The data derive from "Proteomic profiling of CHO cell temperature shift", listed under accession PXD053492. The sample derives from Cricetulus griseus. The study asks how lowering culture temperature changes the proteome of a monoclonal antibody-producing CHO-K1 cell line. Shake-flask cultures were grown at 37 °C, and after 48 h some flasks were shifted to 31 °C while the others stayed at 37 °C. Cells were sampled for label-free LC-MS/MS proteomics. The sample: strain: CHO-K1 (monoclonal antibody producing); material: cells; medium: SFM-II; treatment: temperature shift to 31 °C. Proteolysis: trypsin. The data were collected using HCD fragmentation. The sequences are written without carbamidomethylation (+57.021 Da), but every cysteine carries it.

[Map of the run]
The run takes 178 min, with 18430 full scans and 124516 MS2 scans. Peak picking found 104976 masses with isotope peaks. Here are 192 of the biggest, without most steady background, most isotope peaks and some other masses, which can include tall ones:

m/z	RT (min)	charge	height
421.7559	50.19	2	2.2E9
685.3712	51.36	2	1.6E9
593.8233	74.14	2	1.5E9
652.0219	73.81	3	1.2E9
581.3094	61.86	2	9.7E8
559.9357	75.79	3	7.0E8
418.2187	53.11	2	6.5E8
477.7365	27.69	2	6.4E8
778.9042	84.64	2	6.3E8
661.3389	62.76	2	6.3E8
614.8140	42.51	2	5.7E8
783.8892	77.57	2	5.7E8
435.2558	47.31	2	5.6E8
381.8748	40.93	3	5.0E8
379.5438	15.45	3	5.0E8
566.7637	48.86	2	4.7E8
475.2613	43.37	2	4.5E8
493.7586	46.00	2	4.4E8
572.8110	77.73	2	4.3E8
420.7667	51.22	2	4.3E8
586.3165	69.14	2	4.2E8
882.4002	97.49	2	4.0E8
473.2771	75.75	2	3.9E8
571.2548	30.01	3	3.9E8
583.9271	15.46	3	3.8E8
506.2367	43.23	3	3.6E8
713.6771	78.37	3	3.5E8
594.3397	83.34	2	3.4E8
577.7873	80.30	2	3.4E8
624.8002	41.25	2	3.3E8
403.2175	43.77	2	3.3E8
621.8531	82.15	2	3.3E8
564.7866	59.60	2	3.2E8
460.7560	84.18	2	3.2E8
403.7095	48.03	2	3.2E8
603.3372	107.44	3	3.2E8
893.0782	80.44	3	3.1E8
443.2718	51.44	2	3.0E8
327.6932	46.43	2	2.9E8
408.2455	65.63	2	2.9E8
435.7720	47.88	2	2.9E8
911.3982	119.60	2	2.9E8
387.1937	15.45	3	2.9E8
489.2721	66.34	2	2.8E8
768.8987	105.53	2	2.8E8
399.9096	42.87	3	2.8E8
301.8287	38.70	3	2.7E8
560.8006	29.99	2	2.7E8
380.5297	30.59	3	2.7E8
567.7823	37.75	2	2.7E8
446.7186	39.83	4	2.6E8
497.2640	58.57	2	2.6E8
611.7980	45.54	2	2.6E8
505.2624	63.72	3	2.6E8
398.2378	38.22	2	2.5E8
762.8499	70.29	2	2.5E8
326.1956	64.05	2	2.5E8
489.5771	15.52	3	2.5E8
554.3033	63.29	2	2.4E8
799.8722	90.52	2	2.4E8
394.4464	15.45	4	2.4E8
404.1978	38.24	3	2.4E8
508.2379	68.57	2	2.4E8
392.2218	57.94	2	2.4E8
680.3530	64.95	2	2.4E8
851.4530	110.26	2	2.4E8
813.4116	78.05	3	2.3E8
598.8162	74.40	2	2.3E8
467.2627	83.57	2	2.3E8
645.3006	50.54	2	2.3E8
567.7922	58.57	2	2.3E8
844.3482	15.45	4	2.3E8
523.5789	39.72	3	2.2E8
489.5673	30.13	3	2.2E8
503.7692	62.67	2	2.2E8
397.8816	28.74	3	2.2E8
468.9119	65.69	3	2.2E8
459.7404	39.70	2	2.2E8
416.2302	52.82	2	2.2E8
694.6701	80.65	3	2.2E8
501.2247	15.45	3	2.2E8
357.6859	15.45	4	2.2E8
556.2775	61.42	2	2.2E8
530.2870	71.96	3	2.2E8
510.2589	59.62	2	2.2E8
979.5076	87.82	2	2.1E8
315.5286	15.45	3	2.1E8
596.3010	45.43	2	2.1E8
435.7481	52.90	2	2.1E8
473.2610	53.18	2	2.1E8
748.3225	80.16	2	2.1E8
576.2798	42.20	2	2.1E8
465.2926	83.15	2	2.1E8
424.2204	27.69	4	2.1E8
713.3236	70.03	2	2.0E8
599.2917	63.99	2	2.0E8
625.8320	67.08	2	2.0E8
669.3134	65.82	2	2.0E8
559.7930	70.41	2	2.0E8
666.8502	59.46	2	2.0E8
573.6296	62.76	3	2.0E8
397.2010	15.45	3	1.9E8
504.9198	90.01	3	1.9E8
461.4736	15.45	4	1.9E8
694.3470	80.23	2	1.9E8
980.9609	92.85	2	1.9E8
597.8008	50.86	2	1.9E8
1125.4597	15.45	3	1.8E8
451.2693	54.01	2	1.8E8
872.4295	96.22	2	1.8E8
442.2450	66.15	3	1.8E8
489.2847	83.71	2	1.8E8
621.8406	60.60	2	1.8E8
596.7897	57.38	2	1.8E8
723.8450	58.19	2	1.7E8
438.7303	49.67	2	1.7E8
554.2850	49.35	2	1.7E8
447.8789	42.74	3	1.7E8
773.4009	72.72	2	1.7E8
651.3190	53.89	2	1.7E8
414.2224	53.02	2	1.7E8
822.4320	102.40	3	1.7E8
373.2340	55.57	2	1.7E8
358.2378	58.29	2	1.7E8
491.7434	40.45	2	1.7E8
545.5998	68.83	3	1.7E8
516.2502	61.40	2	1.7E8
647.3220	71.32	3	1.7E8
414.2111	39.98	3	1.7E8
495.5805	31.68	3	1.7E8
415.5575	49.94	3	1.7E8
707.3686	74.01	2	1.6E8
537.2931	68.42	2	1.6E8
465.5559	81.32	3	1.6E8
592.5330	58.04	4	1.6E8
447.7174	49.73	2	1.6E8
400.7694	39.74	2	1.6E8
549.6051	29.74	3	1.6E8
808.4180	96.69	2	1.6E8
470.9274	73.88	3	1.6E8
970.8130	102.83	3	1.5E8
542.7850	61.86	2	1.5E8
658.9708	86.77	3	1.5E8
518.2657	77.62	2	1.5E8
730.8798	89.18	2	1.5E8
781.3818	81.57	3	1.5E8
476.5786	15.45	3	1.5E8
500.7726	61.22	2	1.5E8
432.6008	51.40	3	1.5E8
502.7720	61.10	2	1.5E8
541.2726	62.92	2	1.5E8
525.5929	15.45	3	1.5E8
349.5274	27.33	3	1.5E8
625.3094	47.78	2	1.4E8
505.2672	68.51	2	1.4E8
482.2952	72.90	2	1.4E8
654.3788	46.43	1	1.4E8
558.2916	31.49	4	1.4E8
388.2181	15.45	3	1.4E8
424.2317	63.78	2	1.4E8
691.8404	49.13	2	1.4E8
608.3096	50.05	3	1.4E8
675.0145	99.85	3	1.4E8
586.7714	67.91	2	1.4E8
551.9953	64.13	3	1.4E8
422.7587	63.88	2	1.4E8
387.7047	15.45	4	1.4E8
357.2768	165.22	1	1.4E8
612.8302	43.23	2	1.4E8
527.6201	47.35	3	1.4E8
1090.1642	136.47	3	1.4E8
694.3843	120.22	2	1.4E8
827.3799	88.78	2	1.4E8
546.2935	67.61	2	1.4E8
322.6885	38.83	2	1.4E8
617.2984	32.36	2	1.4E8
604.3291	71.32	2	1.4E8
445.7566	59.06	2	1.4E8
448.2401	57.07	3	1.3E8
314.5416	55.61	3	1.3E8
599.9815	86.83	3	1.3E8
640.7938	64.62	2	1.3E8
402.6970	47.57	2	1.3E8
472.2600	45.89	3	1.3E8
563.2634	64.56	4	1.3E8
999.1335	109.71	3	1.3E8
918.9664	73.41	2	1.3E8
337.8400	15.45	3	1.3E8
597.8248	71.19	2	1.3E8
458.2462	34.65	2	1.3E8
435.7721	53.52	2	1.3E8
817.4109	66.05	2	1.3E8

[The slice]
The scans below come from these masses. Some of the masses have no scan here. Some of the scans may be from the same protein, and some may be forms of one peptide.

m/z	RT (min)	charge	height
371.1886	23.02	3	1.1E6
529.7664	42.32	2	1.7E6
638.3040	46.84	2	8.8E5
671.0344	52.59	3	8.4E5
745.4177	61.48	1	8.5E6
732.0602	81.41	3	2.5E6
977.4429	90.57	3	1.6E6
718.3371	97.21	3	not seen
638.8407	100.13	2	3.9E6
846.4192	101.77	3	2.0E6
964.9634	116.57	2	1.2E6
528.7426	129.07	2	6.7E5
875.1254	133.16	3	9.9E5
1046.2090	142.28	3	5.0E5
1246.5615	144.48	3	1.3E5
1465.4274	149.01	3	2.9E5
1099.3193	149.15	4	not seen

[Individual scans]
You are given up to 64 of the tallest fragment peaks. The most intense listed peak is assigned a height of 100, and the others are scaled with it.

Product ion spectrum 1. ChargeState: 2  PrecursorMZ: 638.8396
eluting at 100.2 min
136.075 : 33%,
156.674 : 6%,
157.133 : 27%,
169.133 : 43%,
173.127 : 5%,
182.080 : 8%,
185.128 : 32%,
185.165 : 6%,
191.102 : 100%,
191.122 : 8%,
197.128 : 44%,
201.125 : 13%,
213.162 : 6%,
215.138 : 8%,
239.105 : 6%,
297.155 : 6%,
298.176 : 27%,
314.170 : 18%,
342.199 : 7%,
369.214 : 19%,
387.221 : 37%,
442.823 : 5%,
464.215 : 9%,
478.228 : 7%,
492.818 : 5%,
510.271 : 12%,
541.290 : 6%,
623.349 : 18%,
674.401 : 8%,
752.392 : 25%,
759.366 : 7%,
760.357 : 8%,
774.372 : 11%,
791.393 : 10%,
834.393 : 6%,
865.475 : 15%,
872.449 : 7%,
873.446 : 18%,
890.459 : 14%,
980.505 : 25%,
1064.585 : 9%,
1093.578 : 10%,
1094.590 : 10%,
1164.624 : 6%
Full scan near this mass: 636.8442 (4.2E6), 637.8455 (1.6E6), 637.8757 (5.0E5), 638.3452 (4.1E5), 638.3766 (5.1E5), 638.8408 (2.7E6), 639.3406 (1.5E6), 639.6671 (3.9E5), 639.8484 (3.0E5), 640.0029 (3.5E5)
Plausible peptides:
1. LAELNSYVPVTA 99%
Source protein: Ubiquitin-like modifier-activating enzyme 1 (Uba1, G3IBG3)
Assignments: [(191.102, "y2"), (387.221, "y4"), (185.128, "b2"), (314.170, "b3"), (541.290, "b5"), (791.393, "b7"), (890.459, "b8"), (369.214, "y4-H2O"), (774.372, "b7-NH3"), (872.449, "b8-H2O"), (157.133, "a2"), (169.133, "internal VP-CO"), (173.127, "internal VT-CO"), (197.128, "internal VP"), (201.125, "internal VT"), (298.176, "internal PVT"), (464.215, "internal NSYV"), (478.228, "internal LNSY"), (136.075, "immonium Y")]

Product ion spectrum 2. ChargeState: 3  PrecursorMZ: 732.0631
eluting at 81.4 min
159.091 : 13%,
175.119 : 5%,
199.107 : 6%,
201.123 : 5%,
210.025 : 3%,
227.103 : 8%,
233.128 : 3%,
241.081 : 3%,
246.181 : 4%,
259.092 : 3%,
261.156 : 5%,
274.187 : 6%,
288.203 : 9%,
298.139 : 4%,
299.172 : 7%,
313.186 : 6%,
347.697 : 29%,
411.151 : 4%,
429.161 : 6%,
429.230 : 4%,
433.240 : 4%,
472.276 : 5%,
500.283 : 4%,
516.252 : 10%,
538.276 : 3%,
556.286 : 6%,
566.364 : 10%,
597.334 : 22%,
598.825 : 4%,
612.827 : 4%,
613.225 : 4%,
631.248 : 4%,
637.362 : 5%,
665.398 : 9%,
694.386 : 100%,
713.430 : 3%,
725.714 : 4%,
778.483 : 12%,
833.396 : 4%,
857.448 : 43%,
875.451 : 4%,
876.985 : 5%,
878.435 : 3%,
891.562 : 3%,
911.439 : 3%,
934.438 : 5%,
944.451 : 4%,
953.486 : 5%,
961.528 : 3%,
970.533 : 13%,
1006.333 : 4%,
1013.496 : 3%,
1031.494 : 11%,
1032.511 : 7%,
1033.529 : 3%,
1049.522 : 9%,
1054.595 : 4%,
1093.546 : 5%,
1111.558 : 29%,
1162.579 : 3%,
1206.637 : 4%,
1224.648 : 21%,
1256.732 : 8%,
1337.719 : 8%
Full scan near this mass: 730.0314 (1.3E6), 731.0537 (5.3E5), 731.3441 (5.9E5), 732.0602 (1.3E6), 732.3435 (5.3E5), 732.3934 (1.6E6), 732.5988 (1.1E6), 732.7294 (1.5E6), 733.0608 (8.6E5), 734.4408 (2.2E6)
Plausible peptides:
1. EESTPSKPVVGIIYPPPEVR 99%
Source protein: Splicing factor 3A subunit 1 (Sf3a1, G3I142)
Assignments: [(175.119, "y1"), (274.187, "y2"), (500.283, "y4"), (597.334, "y5"), (299.172, "y5++"), (694.386, "y6"), (347.697, "y6++"), (857.448, "y7"), (429.230, "y7++"), (970.533, "y8"), (259.092, "b2"), (631.248, "b6"), (1111.558, "b11"), (556.286, "b11++"), (1224.648, "b12"), (612.827, "b12++"), (1337.719, "b13"), (241.081, "b2-H2O"), (429.161, "b4-H2O"), (1093.546, "b11-H2O"), (1206.637, "b12-H2O"), (199.107, "internal TP"), (227.103, "internal PE"), (313.186, "internal PSK")]

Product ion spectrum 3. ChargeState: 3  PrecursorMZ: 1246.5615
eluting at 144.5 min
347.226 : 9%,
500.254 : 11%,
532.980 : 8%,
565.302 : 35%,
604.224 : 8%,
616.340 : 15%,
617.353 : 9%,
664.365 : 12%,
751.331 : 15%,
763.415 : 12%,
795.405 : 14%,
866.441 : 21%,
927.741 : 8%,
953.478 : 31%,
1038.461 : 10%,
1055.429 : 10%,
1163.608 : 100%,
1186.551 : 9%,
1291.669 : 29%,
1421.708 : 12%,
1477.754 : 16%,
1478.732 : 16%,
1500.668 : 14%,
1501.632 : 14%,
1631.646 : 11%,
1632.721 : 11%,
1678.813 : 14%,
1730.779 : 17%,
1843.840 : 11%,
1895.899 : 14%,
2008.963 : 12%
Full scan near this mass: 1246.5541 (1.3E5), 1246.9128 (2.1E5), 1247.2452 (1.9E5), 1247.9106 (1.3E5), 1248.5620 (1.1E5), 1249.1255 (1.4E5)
Plausible peptides:
1. GLFGQLFCDFGEEMVLTDSNGEQPLSAMVSMVTK 90%
Source protein: Ubiquitin-like modifier-activating enzyme 1 (Uba1, G3IBG3)
Assignments: [(347.226, "y3"), (565.302, "y5"), (664.365, "y6"), (795.405, "y7"), (866.441, "y8"), (953.478, "y9"), (1163.608, "y11"), (1291.669, "y12"), (1477.754, "y14"), (1678.813, "y16"), (616.340, "b6"), (763.415, "b7"), (1038.461, "b9"), (1500.668, "b13"), (1730.779, "b15"), (1843.840, "b16"), (500.254, "internal PLSAM")]

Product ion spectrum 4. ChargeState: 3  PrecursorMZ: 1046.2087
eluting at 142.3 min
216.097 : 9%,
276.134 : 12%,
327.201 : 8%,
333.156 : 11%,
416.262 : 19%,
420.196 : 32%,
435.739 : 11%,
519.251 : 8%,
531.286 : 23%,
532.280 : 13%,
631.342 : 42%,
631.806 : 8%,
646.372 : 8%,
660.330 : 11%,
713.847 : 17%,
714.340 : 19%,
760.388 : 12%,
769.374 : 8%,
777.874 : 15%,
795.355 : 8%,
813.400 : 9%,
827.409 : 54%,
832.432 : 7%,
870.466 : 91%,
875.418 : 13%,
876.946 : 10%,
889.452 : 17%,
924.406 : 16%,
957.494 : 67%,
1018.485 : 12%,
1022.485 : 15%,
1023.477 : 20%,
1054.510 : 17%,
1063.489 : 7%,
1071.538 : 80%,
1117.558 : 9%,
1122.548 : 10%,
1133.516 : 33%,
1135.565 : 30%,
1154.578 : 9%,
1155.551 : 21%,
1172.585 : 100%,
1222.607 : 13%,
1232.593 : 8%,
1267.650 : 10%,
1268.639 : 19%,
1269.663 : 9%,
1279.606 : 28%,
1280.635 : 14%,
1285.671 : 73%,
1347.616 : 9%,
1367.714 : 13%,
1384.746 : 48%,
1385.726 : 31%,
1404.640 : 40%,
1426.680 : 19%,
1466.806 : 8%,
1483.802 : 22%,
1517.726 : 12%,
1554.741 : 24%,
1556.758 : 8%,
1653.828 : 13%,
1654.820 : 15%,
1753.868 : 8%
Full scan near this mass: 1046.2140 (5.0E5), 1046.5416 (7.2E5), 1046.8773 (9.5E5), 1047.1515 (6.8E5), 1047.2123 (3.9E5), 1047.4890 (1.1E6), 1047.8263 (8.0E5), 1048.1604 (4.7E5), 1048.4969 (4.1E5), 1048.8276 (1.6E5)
Plausible peptides:
1. YTGPLVEDFLSGFQVVVLTNSPLEDQLR 99%
Source protein: Ubiquitin-like modifier-activating enzyme 1 (Uba1, G3IBG3)
Assignments: [(416.262, "y3"), (531.286, "y4"), (660.330, "y5"), (870.466, "y7"), (435.739, "y7++"), (957.494, "y8"), (1071.538, "y9"), (1172.585, "y10"), (1285.671, "y11"), (1384.746, "y12"), (1483.802, "y13"), (532.280, "b5"), (631.342, "b6"), (760.388, "b7"), (875.418, "b8"), (1022.485, "b9"), (1135.565, "b10"), (1222.607, "b11"), (1279.606, "b12"), (1426.680, "b13"), (1554.741, "b14"), (1653.828, "b15"), (1054.510, "y9-NH3"), (1154.578, "y10-H2O"), (1155.551, "y10-NH3"), (1267.650, "y11-H2O"), (1268.639, "y11-NH3"), (1367.714, "y12-NH3"), (1466.806, "y13-NH3"), (1117.558, "b10-H2O"), (216.097, "internal TN"), (276.134, "internal FQ"), (327.201, "internal QVV"), (333.156, "internal GFQ"), (1654.820, "b15 isotope")]

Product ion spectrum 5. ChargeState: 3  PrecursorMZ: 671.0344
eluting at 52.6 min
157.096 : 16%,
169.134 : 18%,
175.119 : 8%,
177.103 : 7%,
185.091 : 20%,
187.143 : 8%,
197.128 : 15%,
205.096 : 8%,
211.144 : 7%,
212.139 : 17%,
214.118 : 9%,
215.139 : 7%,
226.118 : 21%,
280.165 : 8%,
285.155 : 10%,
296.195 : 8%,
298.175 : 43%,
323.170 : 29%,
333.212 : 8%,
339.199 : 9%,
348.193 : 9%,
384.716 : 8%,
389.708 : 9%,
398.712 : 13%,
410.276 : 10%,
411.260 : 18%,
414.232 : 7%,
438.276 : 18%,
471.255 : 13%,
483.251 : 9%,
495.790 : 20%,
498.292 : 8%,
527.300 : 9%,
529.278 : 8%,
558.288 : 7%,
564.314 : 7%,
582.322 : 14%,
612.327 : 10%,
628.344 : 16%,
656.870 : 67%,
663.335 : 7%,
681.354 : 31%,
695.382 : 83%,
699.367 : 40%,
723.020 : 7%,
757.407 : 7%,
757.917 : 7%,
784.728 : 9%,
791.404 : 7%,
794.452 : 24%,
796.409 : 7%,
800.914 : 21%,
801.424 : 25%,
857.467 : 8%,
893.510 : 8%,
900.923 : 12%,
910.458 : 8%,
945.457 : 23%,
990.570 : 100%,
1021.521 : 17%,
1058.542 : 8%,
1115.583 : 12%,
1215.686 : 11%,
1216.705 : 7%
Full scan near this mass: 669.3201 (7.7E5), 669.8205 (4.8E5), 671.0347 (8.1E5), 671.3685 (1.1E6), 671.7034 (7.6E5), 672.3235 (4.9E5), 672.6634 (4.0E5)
Plausible peptides:
1. SPLLSGGSPPQPVVPAHKDK 98%
Source protein: Nucleoporin NUP53 (H671_6g15446, A0A061I2L2)
Assignments: [(527.300, "y4"), (695.382, "y6"), (348.193, "y6++"), (794.452, "y7"), (893.510, "y8"), (990.570, "y9"), (495.790, "y9++"), (1215.686, "y11"), (656.870, "y12++"), (757.407, "y15++"), (800.914, "y16++"), (857.467, "y17++"), (185.091, "b2"), (298.175, "b3"), (411.260, "b4"), (498.292, "b5"), (612.327, "b7"), (699.367, "b8"), (796.409, "b9"), (1021.521, "b11"), (280.165, "b3-H2O"), (681.354, "b8-H2O"), (157.096, "a2"), (169.134, "internal PV-CO"), (197.128, "internal PV"), (211.144, "internal PL"), (226.118, "internal PQ"), (296.195, "internal PVV"), (323.170, "internal PPQ")]

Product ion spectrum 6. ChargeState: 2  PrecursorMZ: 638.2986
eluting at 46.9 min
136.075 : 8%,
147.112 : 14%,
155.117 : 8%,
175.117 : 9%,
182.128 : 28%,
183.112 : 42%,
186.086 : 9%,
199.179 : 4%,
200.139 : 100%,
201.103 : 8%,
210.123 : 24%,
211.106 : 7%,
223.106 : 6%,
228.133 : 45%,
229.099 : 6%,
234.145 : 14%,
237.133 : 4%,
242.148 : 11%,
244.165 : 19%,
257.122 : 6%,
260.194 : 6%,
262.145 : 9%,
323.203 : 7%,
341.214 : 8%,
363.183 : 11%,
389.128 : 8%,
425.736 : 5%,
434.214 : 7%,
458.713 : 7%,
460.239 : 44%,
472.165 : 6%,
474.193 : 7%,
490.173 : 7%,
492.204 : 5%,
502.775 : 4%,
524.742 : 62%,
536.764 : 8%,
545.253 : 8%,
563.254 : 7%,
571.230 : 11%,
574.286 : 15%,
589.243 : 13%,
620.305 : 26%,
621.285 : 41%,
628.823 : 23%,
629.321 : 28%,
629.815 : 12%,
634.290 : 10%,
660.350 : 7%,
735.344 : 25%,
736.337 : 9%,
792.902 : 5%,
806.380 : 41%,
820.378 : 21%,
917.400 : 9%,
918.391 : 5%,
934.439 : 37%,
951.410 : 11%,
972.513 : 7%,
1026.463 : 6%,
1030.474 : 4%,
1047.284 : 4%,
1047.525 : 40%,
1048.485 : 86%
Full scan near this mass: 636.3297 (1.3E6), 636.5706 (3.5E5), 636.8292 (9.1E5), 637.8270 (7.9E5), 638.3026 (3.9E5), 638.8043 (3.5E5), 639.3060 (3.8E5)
Plausible peptides:
1. QVPMCTVPESK 90%
Source protein: Constitutive coactivator of peroxisome proliferator-activated receptor gamma (I79_012432, G3HNT8)
Assignments: [(147.112, "y1"), (234.145, "y2"), (363.183, "y3"), (460.239, "y4"), (660.350, "y6"), (820.378, "y7"), (951.410, "y8"), (1048.485, "y9"), (524.742, "y9++"), (574.286, "y10++"), (228.133, "b2"), (1030.474, "y9-H2O"), (210.123, "b2-H2O"), (211.106, "b2-NH3"), (200.139, "a2"), (201.103, "internal PM-CO"), (229.099, "internal PM"), (389.128, "internal PMC"), (490.173, "internal PMCT"), (589.243, "internal PMCTV")]
Further peaks fit a co-eluting peptide: QVIQATAEQMR (2+), giving y1 175.117, b3 341.214, y3 434.214, y6 735.344, y7 806.380, y8 934.439, y9 1047.525

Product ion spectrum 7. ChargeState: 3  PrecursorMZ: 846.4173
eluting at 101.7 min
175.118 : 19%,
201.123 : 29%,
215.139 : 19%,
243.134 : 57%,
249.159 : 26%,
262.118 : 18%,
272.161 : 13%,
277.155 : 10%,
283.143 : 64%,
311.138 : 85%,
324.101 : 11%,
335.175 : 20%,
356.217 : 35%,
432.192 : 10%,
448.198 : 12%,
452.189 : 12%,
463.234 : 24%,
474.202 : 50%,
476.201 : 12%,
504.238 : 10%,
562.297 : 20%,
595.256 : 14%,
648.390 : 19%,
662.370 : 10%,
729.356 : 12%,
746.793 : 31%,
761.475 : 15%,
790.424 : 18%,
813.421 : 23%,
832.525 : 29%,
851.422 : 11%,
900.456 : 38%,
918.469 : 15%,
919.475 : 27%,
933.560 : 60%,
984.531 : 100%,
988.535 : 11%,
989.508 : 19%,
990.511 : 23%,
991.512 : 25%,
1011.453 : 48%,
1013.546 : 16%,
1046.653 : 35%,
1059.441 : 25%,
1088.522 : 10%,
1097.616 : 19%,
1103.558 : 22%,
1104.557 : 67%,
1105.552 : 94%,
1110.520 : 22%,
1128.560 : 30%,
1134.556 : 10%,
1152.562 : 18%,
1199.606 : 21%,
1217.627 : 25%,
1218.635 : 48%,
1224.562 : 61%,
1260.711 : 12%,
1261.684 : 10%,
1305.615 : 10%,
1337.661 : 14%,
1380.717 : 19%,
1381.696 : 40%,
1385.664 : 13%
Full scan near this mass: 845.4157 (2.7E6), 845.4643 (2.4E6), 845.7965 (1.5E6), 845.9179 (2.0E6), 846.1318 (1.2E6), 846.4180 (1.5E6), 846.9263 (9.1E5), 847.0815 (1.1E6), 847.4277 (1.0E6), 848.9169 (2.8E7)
Plausible peptides:
1. AVTLHDQGTTQWADLSSQFYLR 90%
Source protein: Ubiquitin-like modifier-activating enzyme 1 (Uba1, G3IBG3)
Assignments: [(175.118, "y1"), (813.421, "y6"), (900.456, "y7"), (1013.546, "y8"), (1128.560, "y9"), (1199.606, "y10"), (1385.664, "y11"), (272.161, "b3"), (1152.562, "b11"), (504.238, "b10-NH3++"), (1134.556, "b11-H2O")]
Further peaks fit a co-eluting peptide: YFYINAEQVVQGMK (2+), giving b2 311.138, y3 335.175, y4 463.234, b3 474.202, y5 562.297, y8 918.469, y9 989.508

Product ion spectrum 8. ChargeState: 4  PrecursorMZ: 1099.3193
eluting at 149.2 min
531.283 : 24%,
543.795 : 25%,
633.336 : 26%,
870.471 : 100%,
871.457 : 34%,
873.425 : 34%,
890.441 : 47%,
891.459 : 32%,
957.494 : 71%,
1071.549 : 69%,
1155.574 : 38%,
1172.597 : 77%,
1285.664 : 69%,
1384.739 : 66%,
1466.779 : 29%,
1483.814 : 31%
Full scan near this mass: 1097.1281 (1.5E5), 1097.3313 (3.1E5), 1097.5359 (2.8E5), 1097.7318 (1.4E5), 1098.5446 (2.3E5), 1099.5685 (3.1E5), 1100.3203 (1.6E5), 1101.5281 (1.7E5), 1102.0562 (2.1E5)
Against scan 4, the neutral mass is about 1257.64 Da heavier. The peaks in common include that scan's y4, y7, y8, y9, y10, y11, y12 and y13.
Plausible peptides:
1. LAELNSYVPVTAYTGPLVEDFLSGFQVVVLTNSPLEDQLR 60%
Source protein: Ubiquitin-like modifier-activating enzyme 1 (Uba1, G3IBG3), if the peptide is right
Assignments: [(531.283, "y4"), (870.471, "y7"), (957.494, "y8"), (1071.549, "y9"), (1172.597, "y10"), (1285.664, "y11"), (1384.739, "y12"), (1483.814, "y13"), (1155.574, "y10-NH3"), (1466.779, "y13-NH3"), (873.425, "b8-NH3")]

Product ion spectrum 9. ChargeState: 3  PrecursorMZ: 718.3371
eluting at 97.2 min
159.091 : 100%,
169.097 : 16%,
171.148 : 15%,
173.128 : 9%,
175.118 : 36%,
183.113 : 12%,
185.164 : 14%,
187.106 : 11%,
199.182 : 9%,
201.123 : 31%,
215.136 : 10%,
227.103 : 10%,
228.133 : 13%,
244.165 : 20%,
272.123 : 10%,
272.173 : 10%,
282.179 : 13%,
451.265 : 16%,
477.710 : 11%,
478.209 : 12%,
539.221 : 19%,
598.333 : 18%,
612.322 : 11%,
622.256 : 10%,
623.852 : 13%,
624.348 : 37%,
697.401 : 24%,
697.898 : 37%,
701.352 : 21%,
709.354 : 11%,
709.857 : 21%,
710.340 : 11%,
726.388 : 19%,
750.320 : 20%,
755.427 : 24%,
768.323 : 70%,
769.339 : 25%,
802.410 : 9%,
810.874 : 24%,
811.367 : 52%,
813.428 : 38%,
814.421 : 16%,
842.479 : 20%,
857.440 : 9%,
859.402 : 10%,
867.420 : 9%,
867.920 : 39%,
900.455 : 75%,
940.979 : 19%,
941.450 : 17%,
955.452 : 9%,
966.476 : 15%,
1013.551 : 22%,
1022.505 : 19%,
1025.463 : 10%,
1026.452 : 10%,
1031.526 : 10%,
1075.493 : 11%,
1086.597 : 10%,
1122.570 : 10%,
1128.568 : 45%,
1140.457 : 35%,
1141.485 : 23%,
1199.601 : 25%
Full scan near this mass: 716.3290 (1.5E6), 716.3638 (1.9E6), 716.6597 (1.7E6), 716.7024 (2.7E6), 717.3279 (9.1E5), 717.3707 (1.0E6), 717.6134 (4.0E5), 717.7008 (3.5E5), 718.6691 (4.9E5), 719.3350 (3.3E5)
Relative to scan 7, the neutral mass is about 384.24 Da lighter. Shared peaks include scan 7's y1, y6, y7, y8, y9 and y10. Shifted by that mass: that scan's b11 to 768.323 (b7 here).
Plausible peptides:
1. HDQGTTQWADLSSQFYLR 99%
Source protein: Ubiquitin-like modifier-activating enzyme 1 (Uba1, G3IBG3)
Assignments: [(175.118, "y1"), (451.265, "y3"), (598.333, "y4"), (726.388, "y5"), (813.428, "y6"), (900.455, "y7"), (1013.551, "y8"), (1128.568, "y9"), (1199.601, "y10"), (539.221, "b5"), (768.323, "b7"), (477.710, "b8++"), (1140.457, "b10"), (709.354, "y5-NH3"), (622.256, "b6-H2O"), (750.320, "b7-H2O"), (769.339, "b14-H2O++"), (173.128, "internal LS-CO"), (183.113, "internal LS-H2O"), (201.123, "internal LS"), (159.091, "immonium W"), (478.209, "b8++ isotope")]

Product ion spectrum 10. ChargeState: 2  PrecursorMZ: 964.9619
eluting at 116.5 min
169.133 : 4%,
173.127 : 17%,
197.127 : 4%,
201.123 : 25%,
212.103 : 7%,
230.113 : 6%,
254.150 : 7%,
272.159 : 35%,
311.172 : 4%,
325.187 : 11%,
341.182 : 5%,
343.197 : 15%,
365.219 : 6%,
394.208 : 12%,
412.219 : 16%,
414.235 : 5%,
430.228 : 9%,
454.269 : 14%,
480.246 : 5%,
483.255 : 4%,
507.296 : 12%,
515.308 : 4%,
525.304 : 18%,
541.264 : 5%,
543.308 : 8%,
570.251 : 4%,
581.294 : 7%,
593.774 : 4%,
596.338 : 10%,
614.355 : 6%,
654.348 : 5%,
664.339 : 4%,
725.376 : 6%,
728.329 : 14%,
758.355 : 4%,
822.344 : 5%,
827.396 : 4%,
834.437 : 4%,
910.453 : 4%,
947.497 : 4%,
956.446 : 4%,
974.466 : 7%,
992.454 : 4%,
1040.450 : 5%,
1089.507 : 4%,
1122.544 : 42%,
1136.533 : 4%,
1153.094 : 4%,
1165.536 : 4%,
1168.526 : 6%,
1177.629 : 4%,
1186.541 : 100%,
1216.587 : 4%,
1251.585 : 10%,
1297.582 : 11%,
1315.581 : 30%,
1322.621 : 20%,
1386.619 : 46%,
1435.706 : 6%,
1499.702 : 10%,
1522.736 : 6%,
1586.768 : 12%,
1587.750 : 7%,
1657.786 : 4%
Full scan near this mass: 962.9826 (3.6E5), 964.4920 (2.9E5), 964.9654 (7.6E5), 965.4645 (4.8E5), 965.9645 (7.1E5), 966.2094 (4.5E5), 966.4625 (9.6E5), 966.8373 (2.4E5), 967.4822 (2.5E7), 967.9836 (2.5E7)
Plausible peptides:
1. SLAASLAEPDFVM[+15.9949]TDFAK 99%
Source protein: Ubiquitin-like modifier-activating enzyme 1 (Uba1, G3IBG3)
Assignments: [(365.219, "y3"), (480.246, "y4"), (581.294, "y5"), (728.329, "y6"), (827.396, "y7"), (974.466, "y8"), (1089.507, "y9"), (1186.541, "y10"), (593.774, "y10++"), (1315.581, "y11"), (1386.619, "y12"), (1499.702, "y13"), (1657.786, "y15"), (201.123, "b2"), (272.159, "b3"), (343.197, "b4"), (430.228, "b5"), (543.308, "b6"), (614.355, "b7"), (1122.544, "y10-CH4SO"), (1168.526, "y10-H2O"), (1251.585, "y11-CH4SO"), (1297.582, "y11-H2O"), (1322.621, "y12-CH4SO"), (1435.706, "y13-CH4SO"), (1522.736, "y14-CH4SO"), (254.150, "b3-H2O"), (325.187, "b4-H2O"), (412.219, "b5-H2O"), (525.304, "b6-H2O"), (596.338, "b7-H2O"), (725.376, "b8-H2O"), (173.127, "a2"), (956.446, "p-NH3++"), (212.103, "internal AAS-H2O"), (230.113, "internal AAS")]

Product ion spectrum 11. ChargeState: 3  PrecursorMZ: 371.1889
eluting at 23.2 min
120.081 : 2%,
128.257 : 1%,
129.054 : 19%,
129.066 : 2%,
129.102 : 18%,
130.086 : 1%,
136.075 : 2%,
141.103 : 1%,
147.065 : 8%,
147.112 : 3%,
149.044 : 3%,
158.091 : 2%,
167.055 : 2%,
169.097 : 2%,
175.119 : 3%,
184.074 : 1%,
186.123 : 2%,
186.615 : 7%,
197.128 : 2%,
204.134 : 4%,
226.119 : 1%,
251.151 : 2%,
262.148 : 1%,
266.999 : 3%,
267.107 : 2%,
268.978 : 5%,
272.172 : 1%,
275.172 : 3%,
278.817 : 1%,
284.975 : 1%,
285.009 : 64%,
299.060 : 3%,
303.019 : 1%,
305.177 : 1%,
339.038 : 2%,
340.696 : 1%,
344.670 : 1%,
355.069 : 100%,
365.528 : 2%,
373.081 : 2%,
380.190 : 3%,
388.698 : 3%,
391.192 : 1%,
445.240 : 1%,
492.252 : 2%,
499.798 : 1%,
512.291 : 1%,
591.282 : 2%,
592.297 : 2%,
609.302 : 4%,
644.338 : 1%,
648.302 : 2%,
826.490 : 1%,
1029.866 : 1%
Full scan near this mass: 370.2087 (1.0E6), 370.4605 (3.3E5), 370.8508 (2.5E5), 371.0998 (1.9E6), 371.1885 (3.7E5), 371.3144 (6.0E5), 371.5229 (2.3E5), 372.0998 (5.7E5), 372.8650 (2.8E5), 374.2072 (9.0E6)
Plausible peptides:
1. IHEATGMPAGK 90%
Source protein: Splicing factor 3A subunit 1 (Sf3a1, G3I142)
Assignments: [(147.112, "y1"), (204.134, "y2"), (275.172, "y3"), (186.615, "y4++"), (251.151, "b2"), (380.190, "b3"), (226.119, "b4++"), (609.302, "b6"), (129.102, "y1-H2O"), (130.086, "y1-NH3"), (186.123, "y2-H2O"), (591.282, "b6-H2O")]

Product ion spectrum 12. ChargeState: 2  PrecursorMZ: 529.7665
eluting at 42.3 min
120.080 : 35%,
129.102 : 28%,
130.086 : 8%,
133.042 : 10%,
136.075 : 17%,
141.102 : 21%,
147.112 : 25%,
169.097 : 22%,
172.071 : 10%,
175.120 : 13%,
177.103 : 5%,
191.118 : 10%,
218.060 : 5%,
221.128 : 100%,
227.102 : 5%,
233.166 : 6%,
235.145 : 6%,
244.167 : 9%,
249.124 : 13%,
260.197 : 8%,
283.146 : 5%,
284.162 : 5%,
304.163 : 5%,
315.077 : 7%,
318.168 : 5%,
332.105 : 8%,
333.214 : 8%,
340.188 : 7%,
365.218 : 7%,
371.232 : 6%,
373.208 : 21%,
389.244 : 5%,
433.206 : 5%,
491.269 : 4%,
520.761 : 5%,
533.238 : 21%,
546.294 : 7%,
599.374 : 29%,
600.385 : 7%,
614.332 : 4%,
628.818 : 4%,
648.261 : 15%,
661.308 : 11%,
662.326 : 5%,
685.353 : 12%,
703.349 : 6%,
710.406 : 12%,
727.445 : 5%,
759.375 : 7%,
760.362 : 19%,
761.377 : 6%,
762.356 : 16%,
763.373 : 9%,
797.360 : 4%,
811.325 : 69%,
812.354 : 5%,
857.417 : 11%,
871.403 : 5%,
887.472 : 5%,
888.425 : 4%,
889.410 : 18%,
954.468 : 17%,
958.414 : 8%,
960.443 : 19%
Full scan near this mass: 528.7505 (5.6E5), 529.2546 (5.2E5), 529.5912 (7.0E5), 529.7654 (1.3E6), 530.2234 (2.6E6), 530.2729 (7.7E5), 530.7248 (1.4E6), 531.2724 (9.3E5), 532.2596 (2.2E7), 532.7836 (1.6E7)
Plausible peptides:
1. NGCQPIEIK 99%
Source protein: Ubiquitin-like modifier-activating enzyme 1 (Uba1, G3IBG3)
Assignments: [(147.112, "y1"), (260.197, "y2"), (389.244, "y3"), (599.374, "y5"), (727.445, "y6"), (887.472, "y7"), (172.071, "b2"), (332.105, "b3"), (129.102, "y1-H2O"), (130.086, "y1-NH3"), (371.232, "y3-H2O"), (710.406, "y6-NH3"), (315.077, "b3-NH3"), (520.761, "p-H2O++"), (133.042, "immonium C(cam)")]

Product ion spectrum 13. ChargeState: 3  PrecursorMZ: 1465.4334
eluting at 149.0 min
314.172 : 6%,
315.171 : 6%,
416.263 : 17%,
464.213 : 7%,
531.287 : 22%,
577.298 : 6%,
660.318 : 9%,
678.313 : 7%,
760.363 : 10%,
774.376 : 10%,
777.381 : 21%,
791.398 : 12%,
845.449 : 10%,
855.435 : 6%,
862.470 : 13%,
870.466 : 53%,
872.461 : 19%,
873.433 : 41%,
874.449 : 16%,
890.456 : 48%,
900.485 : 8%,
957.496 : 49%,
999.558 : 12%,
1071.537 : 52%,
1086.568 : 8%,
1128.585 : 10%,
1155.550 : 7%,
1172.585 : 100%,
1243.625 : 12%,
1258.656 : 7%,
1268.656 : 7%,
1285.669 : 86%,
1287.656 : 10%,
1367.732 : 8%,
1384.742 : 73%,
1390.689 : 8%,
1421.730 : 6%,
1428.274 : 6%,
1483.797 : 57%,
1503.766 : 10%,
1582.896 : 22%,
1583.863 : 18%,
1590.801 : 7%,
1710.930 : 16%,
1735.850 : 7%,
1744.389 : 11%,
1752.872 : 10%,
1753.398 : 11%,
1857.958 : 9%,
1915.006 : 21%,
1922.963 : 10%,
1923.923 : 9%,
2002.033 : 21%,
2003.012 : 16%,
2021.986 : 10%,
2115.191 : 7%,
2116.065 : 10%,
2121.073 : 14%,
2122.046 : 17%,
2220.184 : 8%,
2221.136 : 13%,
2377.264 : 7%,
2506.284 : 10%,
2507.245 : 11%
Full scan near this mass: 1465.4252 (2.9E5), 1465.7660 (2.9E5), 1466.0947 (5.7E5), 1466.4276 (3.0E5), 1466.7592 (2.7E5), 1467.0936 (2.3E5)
Relative to scan 4, this peptide measures about 1257.67 Da heavier. Shared peaks include scan 4's y5, y7, y8, y9, y10, y11, y12 and y13.
Plausible peptides:
1. LAELNSYVPVTAYTGPLVEDFLSGFQVVVLTNSPLEDQLR 99%
Source protein: Ubiquitin-like modifier-activating enzyme 1 (Uba1, G3IBG3)
Assignments: [(416.263, "y3"), (531.287, "y4"), (660.318, "y5"), (870.466, "y7"), (957.496, "y8"), (1071.537, "y9"), (1172.585, "y10"), (1285.669, "y11"), (1384.742, "y12"), (1483.797, "y13"), (1582.896, "y14"), (1710.930, "y15"), (1915.006, "y17"), (2002.033, "y18"), (2377.264, "y21"), (2506.284, "y22"), (314.172, "b3"), (791.398, "b7"), (890.456, "b8"), (1086.568, "b10"), (1258.656, "b12"), (1421.730, "b13"), (1155.550, "y10-NH3"), (1268.656, "y11-NH3"), (1367.732, "y12-NH3"), (1744.389, "y32-NH3++"), (774.376, "b7-NH3"), (872.461, "b8-H2O"), (873.433, "b8-NH3"), (2116.065, "b20-NH3"), (464.213, "internal NSYV")]

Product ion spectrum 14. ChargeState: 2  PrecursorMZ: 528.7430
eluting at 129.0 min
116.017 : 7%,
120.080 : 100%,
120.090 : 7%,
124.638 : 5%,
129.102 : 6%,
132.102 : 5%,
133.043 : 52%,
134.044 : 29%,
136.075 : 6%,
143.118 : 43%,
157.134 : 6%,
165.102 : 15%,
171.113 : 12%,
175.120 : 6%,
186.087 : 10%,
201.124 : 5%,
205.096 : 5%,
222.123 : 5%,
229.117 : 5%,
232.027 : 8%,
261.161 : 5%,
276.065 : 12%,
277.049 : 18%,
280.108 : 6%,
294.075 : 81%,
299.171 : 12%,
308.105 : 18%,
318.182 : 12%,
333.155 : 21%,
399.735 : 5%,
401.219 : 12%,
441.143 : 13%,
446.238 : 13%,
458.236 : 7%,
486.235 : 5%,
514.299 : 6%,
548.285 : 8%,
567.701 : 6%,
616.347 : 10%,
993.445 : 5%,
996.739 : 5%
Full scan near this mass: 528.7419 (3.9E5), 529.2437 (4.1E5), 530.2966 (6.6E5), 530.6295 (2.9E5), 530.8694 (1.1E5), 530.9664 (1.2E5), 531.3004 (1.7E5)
Plausible peptides:
1. GLFGQLFCD 99%
Source protein: Ubiquitin-like modifier-activating enzyme 1 (Uba1, G3IBG3)
Assignments: [(134.044, "y1"), (294.075, "y2"), (441.143, "y3"), (171.113, "b2"), (318.182, "b3"), (616.347, "b6"), (276.065, "y2-H2O"), (486.235, "b5-NH3"), (143.118, "a2"), (186.087, "internal GQ"), (205.096, "internal FG"), (261.161, "internal LF"), (280.108, "internal FC-CO"), (299.171, "internal GQL"), (308.105, "internal FC"), (333.155, "internal FGQ"), (446.238, "internal LFGQ"), (120.080, "immonium F"), (133.043, "immonium C(cam)")]

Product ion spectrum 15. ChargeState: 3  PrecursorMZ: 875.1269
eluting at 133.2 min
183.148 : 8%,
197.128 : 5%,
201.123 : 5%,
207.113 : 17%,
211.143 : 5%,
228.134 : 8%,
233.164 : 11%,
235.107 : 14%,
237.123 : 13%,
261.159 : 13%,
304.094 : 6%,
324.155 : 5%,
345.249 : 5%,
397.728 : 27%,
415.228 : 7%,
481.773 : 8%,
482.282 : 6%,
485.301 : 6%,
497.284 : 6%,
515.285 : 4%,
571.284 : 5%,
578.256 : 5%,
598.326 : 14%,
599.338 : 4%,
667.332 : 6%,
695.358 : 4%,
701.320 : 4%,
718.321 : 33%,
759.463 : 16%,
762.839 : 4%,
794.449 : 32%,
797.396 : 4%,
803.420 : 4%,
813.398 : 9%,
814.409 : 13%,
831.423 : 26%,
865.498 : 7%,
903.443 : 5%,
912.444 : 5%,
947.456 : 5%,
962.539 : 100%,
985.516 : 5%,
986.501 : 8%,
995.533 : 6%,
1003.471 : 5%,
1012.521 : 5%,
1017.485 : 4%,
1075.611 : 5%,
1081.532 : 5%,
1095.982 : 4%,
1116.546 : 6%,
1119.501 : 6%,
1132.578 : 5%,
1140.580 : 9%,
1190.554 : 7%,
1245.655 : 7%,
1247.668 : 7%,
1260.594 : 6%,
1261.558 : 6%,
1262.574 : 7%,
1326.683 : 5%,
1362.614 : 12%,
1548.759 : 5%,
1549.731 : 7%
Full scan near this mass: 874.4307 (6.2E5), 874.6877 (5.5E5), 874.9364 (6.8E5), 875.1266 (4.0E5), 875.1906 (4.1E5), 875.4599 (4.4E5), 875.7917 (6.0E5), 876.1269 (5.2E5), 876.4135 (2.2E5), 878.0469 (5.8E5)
Plausible peptides:
1. TGVNAQFLPGFLMGDLPAPVTPQPR 99%
Source protein: Nucleoporin NUP53 (H671_6g15446, A0A061I2L2)
Assignments: [(497.284, "y4"), (598.326, "y5"), (794.449, "y7"), (397.728, "y7++"), (865.498, "y8"), (962.539, "y9"), (481.773, "y9++"), (1075.611, "y10"), (1247.668, "y12"), (571.284, "b6"), (831.423, "b8"), (985.516, "b10"), (1132.578, "b11"), (1245.655, "b12"), (1548.759, "b15"), (701.320, "b7-NH3"), (814.409, "b8-NH3"), (183.148, "internal LP-CO"), (197.128, "internal PV"), (201.123, "internal VT"), (211.143, "internal LP"), (233.164, "internal FL-CO"), (261.159, "internal FL"), (304.094, "internal MGD")]

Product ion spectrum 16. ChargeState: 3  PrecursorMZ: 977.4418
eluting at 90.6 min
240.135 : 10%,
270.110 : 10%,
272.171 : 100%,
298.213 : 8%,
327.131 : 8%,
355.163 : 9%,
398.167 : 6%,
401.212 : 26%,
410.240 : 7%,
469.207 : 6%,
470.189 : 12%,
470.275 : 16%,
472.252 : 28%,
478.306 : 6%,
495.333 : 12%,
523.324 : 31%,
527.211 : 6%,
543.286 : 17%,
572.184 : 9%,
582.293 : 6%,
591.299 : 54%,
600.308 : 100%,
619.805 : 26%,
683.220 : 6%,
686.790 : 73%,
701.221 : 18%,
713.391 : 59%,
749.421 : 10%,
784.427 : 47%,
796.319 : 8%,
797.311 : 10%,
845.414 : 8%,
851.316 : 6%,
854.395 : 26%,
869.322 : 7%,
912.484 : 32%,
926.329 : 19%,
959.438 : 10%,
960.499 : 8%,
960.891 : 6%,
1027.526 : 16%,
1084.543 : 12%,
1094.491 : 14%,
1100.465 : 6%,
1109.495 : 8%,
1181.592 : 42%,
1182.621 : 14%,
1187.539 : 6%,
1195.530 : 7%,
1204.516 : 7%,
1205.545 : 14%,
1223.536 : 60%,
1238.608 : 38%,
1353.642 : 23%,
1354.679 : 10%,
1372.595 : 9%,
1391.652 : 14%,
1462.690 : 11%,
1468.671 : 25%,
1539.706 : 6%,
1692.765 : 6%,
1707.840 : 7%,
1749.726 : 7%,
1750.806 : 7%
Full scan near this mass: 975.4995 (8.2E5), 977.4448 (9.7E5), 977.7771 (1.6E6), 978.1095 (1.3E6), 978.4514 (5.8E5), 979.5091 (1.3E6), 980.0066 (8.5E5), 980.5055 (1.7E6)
Plausible peptides:
1. ALLGPAPEDDDEPAADDGPGDQALGAAEPR 99%
Source protein: KIF-binding protein (Kifbp, A0A3L7IP50)
Assignments: [(272.171, "y2"), (401.212, "y3"), (472.252, "y4"), (543.286, "y5"), (600.308, "y6"), (713.391, "y7"), (784.427, "y8"), (912.484, "y9"), (1027.526, "y10"), (1084.543, "y11"), (1181.592, "y12"), (591.299, "y12++"), (1238.608, "y13"), (619.805, "y13++"), (1353.642, "y14"), (1468.671, "y15"), (1539.706, "y16"), (854.395, "y18++"), (1204.516, "y24++"), (298.213, "b3"), (523.324, "b6"), (749.421, "b8"), (1094.491, "b11"), (1223.536, "b12"), (1391.652, "b14"), (1462.690, "b15"), (1749.726, "b18"), (582.293, "y6-H2O"), (1205.545, "b12-H2O"), (240.135, "internal PAA"), (270.110, "internal DGP"), (327.131, "internal DGPG"), (355.163, "internal PAAD"), (398.167, "internal PGDQ"), (469.207, "internal PGDQA"), (470.189, "internal PAADD"), (527.211, "internal PAADDG"), (572.184, "internal PEDDD"), (701.221, "internal PEDDDE")]

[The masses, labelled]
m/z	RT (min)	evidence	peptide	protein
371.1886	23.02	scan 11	IHEATGMPAGK	Sf3a1
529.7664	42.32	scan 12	NGCQPIEIK	Uba1
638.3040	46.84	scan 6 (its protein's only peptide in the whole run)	QVPMCTVPESK	Constitutive coactivator of peroxisome proliferator-activated receptor gamma (G3HNT8) (rests on one peptide)
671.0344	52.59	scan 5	SPLLSGGSPPQPVVPAHKDK	Nucleoporin NUP53 (A0A061I2L2)
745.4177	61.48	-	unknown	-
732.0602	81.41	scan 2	EESTPSKPVVGIIYPPPEVR	Sf3a1
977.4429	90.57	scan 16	ALLGPAPEDDDEPAADDGPGDQALGAAEPR	Kifbp
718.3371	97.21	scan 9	HDQGTTQWADLSSQFYLR	Uba1
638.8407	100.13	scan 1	LAELNSYVPVTA	Uba1
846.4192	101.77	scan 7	AVTLHDQGTTQWADLSSQFYLR	Uba1
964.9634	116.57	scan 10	SLAASLAEPDFVM[+15.9949]TDFAK	Uba1
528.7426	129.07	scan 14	GLFGQLFCD	Uba1
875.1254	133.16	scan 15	TGVNAQFLPGFLMGDLPAPVTPQPR	Nucleoporin NUP53 (A0A061I2L2)
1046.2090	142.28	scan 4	YTGPLVEDFLSGFQVVVLTNSPLEDQLR	Uba1
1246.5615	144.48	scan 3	GLFGQLFCDFGEEMVLTDSNGEQPLSAMVSMVTK	Uba1
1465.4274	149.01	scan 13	LAELNSYVPVTAYTGPLVEDFLSGFQVVVLTNSPLEDQLR	Uba1
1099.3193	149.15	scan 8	LAELNSYVPVTAYTGPLVEDFLSGFQVVVLTNSPLEDQLR (uncertain)	Uba1, if the peptide is right

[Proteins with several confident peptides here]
- Scans 1, 3, 4, 7, 9, 10, 12, 13 and 14: 9 peptides of Ubiquitin-like modifier-activating enzyme 1 (Uba1, G3IBG3). These scans cover residues 98-119, 135-174, 193-226, 260-268 and 305-322 of its 1058 residues. Scan 8 may belong here too.
- Scans 2 and 11: 2 peptides of Splicing factor 3A subunit 1 (Sf3a1, G3I142). These scans cover residues 31-50 and 744-754 of its 793 residues.
- Scans 5 and 15: 2 peptides of Nucleoporin NUP53 (H671_6g15446, A0A061I2L2). These scans cover residues 28-52 and 66-85 of its 333 residues.